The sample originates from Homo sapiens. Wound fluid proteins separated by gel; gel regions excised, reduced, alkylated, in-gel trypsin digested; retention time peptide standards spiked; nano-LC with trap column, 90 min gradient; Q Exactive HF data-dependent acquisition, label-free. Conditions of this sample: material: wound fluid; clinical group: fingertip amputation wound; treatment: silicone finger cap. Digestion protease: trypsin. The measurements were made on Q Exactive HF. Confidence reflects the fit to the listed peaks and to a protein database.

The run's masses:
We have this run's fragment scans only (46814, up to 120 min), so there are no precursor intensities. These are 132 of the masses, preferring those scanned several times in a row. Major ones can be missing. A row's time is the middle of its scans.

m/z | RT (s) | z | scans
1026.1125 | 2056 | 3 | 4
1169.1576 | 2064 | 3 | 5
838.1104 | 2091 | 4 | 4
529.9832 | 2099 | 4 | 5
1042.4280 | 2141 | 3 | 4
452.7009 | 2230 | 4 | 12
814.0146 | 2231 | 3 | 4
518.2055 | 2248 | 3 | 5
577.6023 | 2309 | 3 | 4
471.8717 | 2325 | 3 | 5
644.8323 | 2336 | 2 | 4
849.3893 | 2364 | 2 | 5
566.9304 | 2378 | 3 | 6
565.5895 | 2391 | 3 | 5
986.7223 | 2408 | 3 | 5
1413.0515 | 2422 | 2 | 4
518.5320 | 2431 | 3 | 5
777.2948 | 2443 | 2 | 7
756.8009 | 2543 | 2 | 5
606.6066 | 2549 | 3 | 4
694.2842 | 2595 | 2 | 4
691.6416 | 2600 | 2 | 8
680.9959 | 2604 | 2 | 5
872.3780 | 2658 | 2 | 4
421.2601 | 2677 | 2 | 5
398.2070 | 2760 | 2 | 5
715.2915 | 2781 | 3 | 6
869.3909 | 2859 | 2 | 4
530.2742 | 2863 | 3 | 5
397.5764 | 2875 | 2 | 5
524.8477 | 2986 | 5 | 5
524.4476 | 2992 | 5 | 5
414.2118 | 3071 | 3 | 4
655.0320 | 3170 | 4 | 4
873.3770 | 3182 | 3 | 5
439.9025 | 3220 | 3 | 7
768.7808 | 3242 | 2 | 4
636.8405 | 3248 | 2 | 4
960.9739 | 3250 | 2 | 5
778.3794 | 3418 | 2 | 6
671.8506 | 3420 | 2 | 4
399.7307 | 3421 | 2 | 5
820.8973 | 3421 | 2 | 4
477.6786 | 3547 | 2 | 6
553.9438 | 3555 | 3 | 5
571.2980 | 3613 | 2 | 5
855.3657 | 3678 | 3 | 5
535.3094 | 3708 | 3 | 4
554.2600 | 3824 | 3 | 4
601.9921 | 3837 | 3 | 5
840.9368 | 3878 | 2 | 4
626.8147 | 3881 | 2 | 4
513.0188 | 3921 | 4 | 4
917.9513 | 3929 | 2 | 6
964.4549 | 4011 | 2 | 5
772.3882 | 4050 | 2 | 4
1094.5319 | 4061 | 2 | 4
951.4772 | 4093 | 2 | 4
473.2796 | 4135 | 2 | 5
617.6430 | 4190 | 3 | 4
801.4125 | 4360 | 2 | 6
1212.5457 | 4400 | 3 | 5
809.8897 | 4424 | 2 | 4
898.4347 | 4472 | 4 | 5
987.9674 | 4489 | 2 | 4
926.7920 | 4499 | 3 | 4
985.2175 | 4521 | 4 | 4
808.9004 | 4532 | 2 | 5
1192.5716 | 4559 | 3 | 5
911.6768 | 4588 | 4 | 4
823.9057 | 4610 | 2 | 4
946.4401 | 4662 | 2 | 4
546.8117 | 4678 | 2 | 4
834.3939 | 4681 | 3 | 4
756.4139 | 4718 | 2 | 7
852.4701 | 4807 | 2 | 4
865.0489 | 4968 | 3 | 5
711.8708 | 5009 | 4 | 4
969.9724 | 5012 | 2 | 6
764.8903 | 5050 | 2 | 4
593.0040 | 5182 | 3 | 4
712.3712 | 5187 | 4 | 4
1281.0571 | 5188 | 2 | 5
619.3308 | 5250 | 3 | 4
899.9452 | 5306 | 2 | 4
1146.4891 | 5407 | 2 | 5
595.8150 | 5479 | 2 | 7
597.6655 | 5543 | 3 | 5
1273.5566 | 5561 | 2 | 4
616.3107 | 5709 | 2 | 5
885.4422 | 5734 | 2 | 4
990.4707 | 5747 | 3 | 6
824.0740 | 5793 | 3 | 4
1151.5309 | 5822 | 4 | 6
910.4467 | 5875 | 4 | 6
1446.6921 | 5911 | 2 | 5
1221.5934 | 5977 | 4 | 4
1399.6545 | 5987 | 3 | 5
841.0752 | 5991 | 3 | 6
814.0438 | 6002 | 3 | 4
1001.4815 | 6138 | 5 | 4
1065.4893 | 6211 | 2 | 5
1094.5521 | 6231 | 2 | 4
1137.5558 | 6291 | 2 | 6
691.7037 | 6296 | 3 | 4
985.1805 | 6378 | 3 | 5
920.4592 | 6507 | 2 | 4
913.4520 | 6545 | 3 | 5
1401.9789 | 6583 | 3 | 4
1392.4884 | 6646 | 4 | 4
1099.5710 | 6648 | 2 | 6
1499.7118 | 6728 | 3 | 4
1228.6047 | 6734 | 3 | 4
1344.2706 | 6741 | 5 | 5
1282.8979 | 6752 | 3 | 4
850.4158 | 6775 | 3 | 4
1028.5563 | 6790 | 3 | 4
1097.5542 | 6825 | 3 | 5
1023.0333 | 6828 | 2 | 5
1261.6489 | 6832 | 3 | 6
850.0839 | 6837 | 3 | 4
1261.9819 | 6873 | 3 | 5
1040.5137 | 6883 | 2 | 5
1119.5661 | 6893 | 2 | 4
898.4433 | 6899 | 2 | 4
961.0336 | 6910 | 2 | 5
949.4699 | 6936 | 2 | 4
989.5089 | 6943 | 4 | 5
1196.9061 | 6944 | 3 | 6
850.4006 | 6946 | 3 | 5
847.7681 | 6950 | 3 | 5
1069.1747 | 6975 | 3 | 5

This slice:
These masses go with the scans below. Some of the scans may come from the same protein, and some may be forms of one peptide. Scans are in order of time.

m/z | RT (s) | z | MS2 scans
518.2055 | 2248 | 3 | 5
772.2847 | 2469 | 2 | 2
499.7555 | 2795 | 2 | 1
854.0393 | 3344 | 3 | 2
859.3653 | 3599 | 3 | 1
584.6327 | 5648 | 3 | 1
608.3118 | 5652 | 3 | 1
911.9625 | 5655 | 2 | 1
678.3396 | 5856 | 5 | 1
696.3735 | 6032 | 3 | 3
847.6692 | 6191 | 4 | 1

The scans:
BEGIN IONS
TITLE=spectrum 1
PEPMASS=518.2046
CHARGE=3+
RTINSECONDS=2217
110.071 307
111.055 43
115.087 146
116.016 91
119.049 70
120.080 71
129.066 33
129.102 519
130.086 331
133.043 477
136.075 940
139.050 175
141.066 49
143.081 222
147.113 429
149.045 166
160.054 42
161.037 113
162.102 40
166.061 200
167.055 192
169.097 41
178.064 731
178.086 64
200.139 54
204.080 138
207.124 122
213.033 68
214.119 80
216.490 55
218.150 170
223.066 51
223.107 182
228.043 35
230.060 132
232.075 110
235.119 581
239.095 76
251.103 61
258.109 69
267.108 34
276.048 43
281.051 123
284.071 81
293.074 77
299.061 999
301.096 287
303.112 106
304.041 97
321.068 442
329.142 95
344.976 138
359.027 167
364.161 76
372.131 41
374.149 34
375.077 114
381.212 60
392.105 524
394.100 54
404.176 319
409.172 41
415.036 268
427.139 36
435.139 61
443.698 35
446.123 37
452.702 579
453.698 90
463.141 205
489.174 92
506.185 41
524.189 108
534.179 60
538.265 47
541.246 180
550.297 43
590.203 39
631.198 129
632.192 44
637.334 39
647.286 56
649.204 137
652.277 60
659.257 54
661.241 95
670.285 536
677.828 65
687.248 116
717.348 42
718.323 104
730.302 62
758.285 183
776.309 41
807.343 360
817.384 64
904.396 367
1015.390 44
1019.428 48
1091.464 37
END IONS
Sequence: C(cam)C(cam)AAADPHEC(cam)YAK
Confidence in the match: 99%
Fragment ions:
136.075 Y immonium
235.119 internal PH
452.702 y7(2+)
670.285 y5
392.105 b3
129.102 y1-H2O
133.043 a1
321.068 b2
147.113 y1
904.396 y7
807.343 y6
130.086 y1-NH3
404.176 y6(2+)
110.071 H immonium
143.081 internal AA
463.141 b4
541.246 y4
218.150 y2
115.087 internal AA-CO
204.080 internal C(cam)A-CO
649.204 b6
631.198 b6-H2O
207.124 internal PH-CO
232.075 internal C(cam)A
524.189 internal PHEC(cam)
303.112 internal C(cam)AA
329.142 internal AAAD
214.119 internal AAA
293.074 a2
364.161 internal PHE
258.109 internal AAD
381.212 y3
652.277 y5-H2O
534.179 b5
200.139 y2-H2O
1019.428 y8
506.185 a5
590.203 internal HEC(cam)Y
427.139 internal HEC(cam)
443.698 y7-H2O(2+)
374.149 internal C(cam)AAA
267.108 internal HE

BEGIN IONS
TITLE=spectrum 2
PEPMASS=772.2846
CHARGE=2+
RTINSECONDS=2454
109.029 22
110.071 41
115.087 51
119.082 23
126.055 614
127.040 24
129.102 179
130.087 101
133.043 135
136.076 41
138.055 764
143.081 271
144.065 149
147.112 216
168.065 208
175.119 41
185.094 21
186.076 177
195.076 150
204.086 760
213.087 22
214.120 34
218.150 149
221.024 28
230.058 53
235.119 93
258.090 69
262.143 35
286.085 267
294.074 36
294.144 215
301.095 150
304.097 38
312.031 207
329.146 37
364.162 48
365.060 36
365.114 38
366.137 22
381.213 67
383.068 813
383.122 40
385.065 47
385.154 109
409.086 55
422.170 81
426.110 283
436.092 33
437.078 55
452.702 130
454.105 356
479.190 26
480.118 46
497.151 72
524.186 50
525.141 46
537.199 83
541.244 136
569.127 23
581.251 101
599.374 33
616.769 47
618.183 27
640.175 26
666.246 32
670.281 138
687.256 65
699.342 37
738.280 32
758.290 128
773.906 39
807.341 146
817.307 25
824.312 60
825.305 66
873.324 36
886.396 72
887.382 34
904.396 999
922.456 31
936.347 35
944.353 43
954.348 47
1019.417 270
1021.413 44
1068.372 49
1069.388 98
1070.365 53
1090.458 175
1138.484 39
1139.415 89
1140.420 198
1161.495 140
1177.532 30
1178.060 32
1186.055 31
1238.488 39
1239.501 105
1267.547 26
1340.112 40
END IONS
Compared with scan 1, this peptide measures about 9.04 Da lighter. The peaks in common include scan 1's y2, y3, y4, y5, y6, y7, y7(2+) and y8. Moved by the same mass: scan 1's b2 to 312.031, b3 to 383.068, b4 to 454.105, b5 to 525.141.
Sequence: C(triox)C(cam)AAADPHEC(cam)YAK
Confidence in the match: 90%
Fragment ions:
904.396 y7
383.068 b3
454.105 b4
426.110 a4
1019.417 y8
147.112 y1
312.031 b2
129.102 y1-H2O
1090.458 y9
218.150 y2
807.341 y6
1161.495 y10
670.281 y5
541.244 y4
133.043 C(cam) immonium
452.702 y7(2+)
758.290 internal PHEC(cam)YA
130.087 y1-NH3
581.251 y10(2+)
381.213 y3
687.256 internal PHEC(cam)Y
524.186 internal PHEC(cam)
364.162 internal PHE
616.769 y11(2+)
525.141 b5
136.076 Y immonium
110.071 H immonium
329.146 internal AAAD
365.060 b3-H2O
214.120 internal AAA
436.092 b4-H2O
479.190 internal DPHE

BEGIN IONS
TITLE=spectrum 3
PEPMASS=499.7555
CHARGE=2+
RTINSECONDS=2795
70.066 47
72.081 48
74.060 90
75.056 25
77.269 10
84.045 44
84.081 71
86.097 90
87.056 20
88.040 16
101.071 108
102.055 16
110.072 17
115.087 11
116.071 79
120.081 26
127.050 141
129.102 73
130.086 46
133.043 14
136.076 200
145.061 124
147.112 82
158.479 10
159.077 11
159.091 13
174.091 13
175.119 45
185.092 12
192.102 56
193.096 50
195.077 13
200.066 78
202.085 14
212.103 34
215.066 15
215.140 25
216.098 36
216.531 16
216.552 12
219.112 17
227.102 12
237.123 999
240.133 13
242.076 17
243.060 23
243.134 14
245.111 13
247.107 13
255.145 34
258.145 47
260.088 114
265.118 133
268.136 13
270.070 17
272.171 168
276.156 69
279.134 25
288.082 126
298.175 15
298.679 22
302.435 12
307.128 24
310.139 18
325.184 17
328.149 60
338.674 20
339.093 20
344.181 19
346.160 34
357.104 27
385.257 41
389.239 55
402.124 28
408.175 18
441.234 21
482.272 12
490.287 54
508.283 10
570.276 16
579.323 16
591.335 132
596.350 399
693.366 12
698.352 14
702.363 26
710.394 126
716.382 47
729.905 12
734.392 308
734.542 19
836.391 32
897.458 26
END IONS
Sequence: TYE(me)TTLEK
Confidence in the match: 90%
Fragment ions:
237.123 a2
734.392 y6
136.076 Y immonium
265.118 b2
591.335 y5
74.060 a1
86.097 L/I immonium
147.112 y1
129.102 y1-H2O
84.081 K-NH3 immonium
276.156 y2
328.149 internal E(me)TT-H2O
389.239 y3
490.287 y4
258.145 y2-H2O
716.382 y6-H2O
130.086 y1-NH3
84.045 E-H2O immonium
346.160 internal E(me)TT
897.458 y7
215.140 internal TL
279.134 internal YE(me)-CO
307.128 internal YE(me)
344.181 internal TLE
408.175 b3
102.055 E immonium
243.134 internal LE
247.107 b2-H2O
245.111 internal E(me)T
227.102 internal E(me)T-H2O

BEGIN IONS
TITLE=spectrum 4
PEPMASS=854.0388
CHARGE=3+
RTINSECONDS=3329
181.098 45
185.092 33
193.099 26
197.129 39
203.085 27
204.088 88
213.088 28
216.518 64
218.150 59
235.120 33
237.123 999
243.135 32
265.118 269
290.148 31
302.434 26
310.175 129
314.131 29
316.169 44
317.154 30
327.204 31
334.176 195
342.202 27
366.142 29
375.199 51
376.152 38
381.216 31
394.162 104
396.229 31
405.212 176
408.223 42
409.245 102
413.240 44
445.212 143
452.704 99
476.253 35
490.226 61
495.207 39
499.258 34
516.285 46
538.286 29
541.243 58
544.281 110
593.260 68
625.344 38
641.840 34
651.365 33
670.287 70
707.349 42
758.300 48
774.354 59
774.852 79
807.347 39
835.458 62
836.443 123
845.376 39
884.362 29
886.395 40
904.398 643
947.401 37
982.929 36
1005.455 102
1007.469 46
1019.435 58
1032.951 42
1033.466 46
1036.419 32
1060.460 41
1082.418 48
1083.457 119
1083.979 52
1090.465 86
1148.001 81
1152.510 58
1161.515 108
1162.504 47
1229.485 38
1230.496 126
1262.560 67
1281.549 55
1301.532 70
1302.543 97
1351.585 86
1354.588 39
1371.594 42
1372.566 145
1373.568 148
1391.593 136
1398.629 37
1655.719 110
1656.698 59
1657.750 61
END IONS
Relative to scan 1, this peptide measures about 1007.50 Da heavier. Shared peaks include scan 1's y2, y3, y4, y5, y6, y7, y7(2+) and y8. Moved by the same mass: scan 1's b6 to 1656.698 (b14 here).
Sequence: TYETTLEK(me3)C(cam)C(cam)AAADPHEC(cam)YAK
Confidence in the match: 85%
Fragment ions:
237.123 a2
904.398 y7
265.118 b2
1161.515 y10
394.162 b3
452.704 y7(2+)
1090.465 y9
670.287 y5
218.150 y2
1656.698 b14
541.243 y4
1019.435 y8
1083.979 y18(2+)
1033.466 y17(2+)
886.395 y7-H2O
807.347 y6
495.207 b4
376.152 b3-H2O
982.929 y16(2+)
381.216 y3

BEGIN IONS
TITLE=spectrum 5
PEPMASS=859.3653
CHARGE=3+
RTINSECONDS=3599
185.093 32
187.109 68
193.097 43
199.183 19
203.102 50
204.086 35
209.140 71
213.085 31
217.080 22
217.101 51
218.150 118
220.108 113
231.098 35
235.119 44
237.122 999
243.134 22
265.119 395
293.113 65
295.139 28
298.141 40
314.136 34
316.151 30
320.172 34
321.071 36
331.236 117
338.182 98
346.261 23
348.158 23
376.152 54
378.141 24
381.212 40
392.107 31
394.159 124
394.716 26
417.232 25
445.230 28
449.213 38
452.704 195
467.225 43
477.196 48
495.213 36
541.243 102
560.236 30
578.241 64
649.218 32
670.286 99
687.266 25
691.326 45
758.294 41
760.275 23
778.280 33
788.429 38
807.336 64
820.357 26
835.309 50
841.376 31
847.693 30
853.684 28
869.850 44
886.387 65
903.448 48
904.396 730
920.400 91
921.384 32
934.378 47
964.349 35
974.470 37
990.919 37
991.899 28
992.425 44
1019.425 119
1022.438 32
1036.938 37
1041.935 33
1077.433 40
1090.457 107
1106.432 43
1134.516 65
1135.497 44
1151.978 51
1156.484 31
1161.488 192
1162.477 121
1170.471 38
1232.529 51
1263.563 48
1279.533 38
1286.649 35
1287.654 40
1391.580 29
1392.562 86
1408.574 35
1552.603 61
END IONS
Relative to scan 4, this peptide measures about 15.98 Da heavier. Recurring here: that scan's y3, y4, y5, y6, y7, y7(2+), y8 and y9. Moved by the same mass, divided by the ion's charge: scan 4's y16(2+) to 990.919.
Sequence: TYETTLEK(cm)C(cam)C(cam)AAADPHEC(cam)YAK
Confidence in the match: 75%
Fragment ions:
237.122 a2
904.396 y7
265.119 b2
452.704 y7(2+)
1161.488 y10
394.159 b3
1019.425 y8
218.150 y2
1090.457 y9
541.243 y4
670.286 y5
1392.562 y12
886.387 y7-H2O
293.113 internal YE
807.336 y6
578.241 b5-H2O
1552.603 y13
376.152 b3-H2O
1232.529 y11
203.102 internal TT
477.196 b4-H2O
934.378 y15(2+)
691.326 b6-H2O
869.850 y14(2+)
235.119 internal PH
758.294 internal PHEC(cam)YA
298.141 internal EK(cm)-H2O
381.212 y3
990.919 y16(2+)
321.071 internal C(cam)C(cam)
495.213 b4
231.098 internal ET
185.093 internal DP-CO
213.085 internal DP
392.107 internal C(cam)C(cam)A
1156.484 y19(2+)
316.151 internal EK(cm)
853.684 prec-NH3(3+)
445.230 internal ETTL
820.357 b7-H2O
243.134 internal LE

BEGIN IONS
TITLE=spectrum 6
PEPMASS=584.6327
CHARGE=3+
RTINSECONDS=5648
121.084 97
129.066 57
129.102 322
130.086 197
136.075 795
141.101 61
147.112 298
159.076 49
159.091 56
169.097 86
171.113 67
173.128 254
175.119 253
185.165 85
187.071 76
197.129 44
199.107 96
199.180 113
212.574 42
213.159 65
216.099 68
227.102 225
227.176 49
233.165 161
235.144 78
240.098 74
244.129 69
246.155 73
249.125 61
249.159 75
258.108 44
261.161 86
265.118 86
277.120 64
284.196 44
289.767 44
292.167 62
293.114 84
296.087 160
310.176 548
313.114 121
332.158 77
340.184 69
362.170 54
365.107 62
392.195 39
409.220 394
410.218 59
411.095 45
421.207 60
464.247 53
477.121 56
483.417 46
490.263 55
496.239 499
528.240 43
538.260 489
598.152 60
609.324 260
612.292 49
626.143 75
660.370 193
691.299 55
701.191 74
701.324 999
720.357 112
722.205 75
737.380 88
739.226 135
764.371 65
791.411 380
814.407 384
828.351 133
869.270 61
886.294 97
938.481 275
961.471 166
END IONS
Sequence: KDVFLGMFLYEYAR
Confidence in the match: 99%
Fragment ions:
701.324 y5
136.075 Y immonium
538.260 y4
409.220 y3
814.407 y6
791.411 b7
938.481 b8
175.119 y1
227.102 b2-NH3
660.370 b6
961.471 y7
233.165 internal FL-CO
265.118 internal YE-CO
261.161 internal FL
293.114 internal YE
246.155 y2
244.129 b2
171.113 internal LG
490.263 b4
362.170 internal DVF
392.195 y3-NH3

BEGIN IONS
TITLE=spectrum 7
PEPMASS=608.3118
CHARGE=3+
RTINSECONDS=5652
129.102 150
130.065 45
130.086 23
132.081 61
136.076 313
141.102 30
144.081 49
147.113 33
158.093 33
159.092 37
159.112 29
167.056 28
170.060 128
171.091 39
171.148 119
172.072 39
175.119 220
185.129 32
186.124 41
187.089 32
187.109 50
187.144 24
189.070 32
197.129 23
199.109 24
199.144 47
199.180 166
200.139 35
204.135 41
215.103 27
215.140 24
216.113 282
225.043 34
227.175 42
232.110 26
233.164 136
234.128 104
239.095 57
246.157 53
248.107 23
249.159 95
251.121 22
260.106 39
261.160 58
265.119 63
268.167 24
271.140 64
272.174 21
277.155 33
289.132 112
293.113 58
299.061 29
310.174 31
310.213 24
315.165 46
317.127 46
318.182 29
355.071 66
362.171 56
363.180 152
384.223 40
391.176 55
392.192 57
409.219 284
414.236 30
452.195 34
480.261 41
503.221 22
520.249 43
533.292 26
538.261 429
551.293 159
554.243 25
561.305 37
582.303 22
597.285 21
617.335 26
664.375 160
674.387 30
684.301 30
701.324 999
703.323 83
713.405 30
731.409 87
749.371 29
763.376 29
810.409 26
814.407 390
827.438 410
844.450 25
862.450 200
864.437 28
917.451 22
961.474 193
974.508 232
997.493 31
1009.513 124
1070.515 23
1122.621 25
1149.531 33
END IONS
Against scan 6, this peptide measures about 71.04 Da heavier. Recurring here: scan 6's y1, y2, y3, y4, y5, y6 and y7. Moved by the same mass: that scan's b2 to 315.165 (b3 here), b4 to 561.305 (b5 here), b6 to 731.409 (b7 here), b7 to 862.450 (b8 here), b8 to 1009.513 (b9 here).
Sequence: AKDVFLGMFLYEYAR
Confidence in the match: 99%
Fragment ions:
701.324 y5
538.261 y4
814.407 y6
136.076 Y immonium
409.219 y3
175.119 y1
862.450 b8
961.474 y7
233.164 internal FL-CO
1009.513 b9
249.159 internal LY-CO
731.409 b7
265.119 internal YE-CO
293.113 internal YE
261.160 internal FL
392.192 y3-NH3
362.171 internal DVF
246.157 y2
187.109 internal DV-CO
315.165 b3
520.249 y4-H2O
561.305 b5
200.139 b2
158.093 y1-NH3
277.155 internal LY
1149.531 y9
189.070 internal GM
684.301 y5-NH3
713.405 b7-H2O
414.236 b4
674.387 b6
318.182 internal FLG
215.103 internal DV
844.450 b8-H2O
199.109 b4-NH3(2+)

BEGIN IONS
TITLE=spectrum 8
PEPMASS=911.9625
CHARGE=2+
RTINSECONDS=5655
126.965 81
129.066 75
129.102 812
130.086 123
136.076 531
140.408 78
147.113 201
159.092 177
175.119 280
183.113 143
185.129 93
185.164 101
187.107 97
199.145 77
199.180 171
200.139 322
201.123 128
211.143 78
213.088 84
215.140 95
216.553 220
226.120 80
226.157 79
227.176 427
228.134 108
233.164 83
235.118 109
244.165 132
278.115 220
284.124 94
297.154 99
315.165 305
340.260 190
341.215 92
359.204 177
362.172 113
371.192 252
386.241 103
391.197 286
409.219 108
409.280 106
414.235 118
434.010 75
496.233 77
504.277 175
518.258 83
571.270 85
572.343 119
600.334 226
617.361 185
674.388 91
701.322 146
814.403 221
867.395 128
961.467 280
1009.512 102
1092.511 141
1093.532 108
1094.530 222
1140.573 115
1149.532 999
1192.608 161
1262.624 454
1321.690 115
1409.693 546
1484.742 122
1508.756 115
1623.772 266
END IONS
The same neutral mass as scan 7, in a different charge state and at about the same time. Shared peaks include that scan's b6, b9, y1, y3, y5, y6, y7 and y9.
Sequence: AKDVFLGMFLYEYAR
Confidence in the match: 99%
Fragment ions:
1149.532 y9
1409.693 y11
136.076 Y immonium
1262.624 y10
200.139 b2
315.165 b3
961.467 y7
175.119 y1
1623.772 y13
814.403 y6
701.322 y5
183.113 b2-NH3
1092.511 y8
414.235 b4
1508.756 y12
362.172 internal DVF
409.219 y3
386.241 a4
1009.512 b9
297.154 b3-H2O
674.388 b6

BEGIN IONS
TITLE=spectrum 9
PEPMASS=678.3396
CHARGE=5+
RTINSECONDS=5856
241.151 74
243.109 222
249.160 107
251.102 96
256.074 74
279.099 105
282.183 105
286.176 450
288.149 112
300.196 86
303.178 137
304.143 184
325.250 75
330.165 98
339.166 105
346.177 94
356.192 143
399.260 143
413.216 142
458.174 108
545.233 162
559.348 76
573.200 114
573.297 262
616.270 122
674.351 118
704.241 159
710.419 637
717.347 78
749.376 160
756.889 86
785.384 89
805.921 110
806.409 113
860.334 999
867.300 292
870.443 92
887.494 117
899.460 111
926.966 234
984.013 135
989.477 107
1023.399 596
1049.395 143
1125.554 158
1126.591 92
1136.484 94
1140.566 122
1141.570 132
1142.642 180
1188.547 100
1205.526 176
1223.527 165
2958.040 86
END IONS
Sequence: RMPC(cam)AEDYLSVVLNQLC(cam)VLHEK(cm)TPVSDR
Confidence in the match: 40%
Fragment ions:
860.334 b7
1023.399 b8
286.176 internal SVV
573.297 y5
1205.526 b10-H2O
1223.527 b10
545.233 b4
356.192 internal LNQ
399.260 internal LSVV
984.013 y16(2+)
616.270 b5
674.351 y6
573.200 internal PC(cam)AED
806.409 y13(2+)
288.149 b2
458.174 internal PC(cam)AE
989.477 y8
1136.484 b9
1126.591 y19(2+)
870.443 y14(2+)

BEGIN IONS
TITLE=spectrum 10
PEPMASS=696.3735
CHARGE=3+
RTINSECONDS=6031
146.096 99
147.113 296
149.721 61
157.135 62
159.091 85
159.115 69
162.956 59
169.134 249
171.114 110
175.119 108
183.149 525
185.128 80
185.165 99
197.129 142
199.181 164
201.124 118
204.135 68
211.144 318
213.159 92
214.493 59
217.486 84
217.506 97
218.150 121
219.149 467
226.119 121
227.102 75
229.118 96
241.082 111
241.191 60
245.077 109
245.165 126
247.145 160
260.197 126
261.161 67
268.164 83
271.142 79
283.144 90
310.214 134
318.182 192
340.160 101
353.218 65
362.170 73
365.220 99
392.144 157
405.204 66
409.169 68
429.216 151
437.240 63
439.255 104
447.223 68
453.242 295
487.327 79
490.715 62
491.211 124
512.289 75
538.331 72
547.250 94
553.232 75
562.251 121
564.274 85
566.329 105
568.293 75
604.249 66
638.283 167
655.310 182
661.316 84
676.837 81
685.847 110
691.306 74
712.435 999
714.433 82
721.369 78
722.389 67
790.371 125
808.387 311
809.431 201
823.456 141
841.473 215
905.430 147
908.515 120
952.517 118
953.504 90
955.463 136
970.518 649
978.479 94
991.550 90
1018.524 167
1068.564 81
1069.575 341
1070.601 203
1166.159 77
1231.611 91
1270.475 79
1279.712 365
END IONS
Sequence: VFDEFK(ac)PLVEEPQNLIK
Confidence in the match: 90%
Fragment ions:
712.435 y6
970.518 y8
219.149 a2
1279.712 y11
1069.575 y9
808.387 b6
147.113 y1
453.242 internal PQNL
841.473 y7
638.283 b5
1018.524 b8
247.145 b2
392.144 internal FDE
905.430 b7
823.456 y7-H2O
310.214 internal PLV
260.197 y2
790.371 b6-H2O
491.211 b4
562.251 internal DEFK(ac)
952.517 y8-H2O
566.329 internal PQNLI
439.255 internal PLVE
340.160 internal PQN
953.504 y8-NH3
487.327 y4
568.293 internal PLVEE
362.170 b3
447.223 internal EFK(ac)

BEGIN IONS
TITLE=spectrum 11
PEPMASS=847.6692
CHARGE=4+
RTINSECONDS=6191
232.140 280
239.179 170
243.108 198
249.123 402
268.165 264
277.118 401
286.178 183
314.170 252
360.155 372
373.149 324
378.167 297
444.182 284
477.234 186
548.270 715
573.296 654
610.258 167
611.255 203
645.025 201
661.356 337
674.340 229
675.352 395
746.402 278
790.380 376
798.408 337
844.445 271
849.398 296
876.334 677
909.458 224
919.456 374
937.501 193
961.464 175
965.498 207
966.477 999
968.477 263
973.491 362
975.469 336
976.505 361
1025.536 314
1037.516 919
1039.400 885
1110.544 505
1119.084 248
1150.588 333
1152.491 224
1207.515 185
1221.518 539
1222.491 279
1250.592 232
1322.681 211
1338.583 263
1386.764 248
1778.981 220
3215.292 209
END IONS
Sequence: RM(ox)PC(cam)AEDYLSVVLNQLC(cam)VLHEK(ac)TPVSDR
Confidence in the match: 35%
Fragment ions:
1039.400 b8
876.334 b7
573.296 y5
1221.518 b10-H2O
1110.544 y9
919.456 y15(2+)
360.155 y3-NH3
973.491 y8
798.408 y13(2+)
1025.536 y17(2+)
1222.491 b10-NH3
844.445 y7
1338.583 b11
674.340 y6
1152.491 b9
1322.681 y11
611.255 b10-H2O(2+)

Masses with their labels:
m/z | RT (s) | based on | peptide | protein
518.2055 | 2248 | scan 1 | C(cam)C(cam)AAADPHEC(cam)YAK | ALB
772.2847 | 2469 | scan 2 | C(triox)C(cam)AAADPHEC(cam)YAK | ALB
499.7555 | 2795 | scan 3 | TYE(me)TTLEK | ALB
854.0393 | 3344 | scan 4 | TYETTLEK(me3)C(cam)C(cam)AAADPHEC(cam)YAK | ALB
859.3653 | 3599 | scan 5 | TYETTLEK(cm)C(cam)C(cam)AAADPHEC(cam)YAK (uncertain) | ALB, if the peptide is right
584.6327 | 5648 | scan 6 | KDVFLGMFLYEYAR | ALB
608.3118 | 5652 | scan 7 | AKDVFLGMFLYEYAR | ALB
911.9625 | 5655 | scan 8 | AKDVFLGMFLYEYAR | ALB
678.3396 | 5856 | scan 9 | RMPC(cam)AEDYLSVVLNQLC(cam)VLHEK(cm)TPVSDR (only a guess) | ALB, if the peptide is right
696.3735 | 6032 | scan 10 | VFDEFK(ac)PLVEEPQNLIK | ALB
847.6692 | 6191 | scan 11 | RM(ox)PC(cam)AEDYLSVVLNQLC(cam)VLHEK(ac)TPVSDR (only a guess) | ALB, if the peptide is right

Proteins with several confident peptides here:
- Scans 1, 2, 3, 4, 6, 7, 8 and 10: 6 peptides of Albumin (ALB, P02768). These scans cover residues 346-360 and 376-413 of its 609 residues. Scans 5, 9 and 11 may belong here too.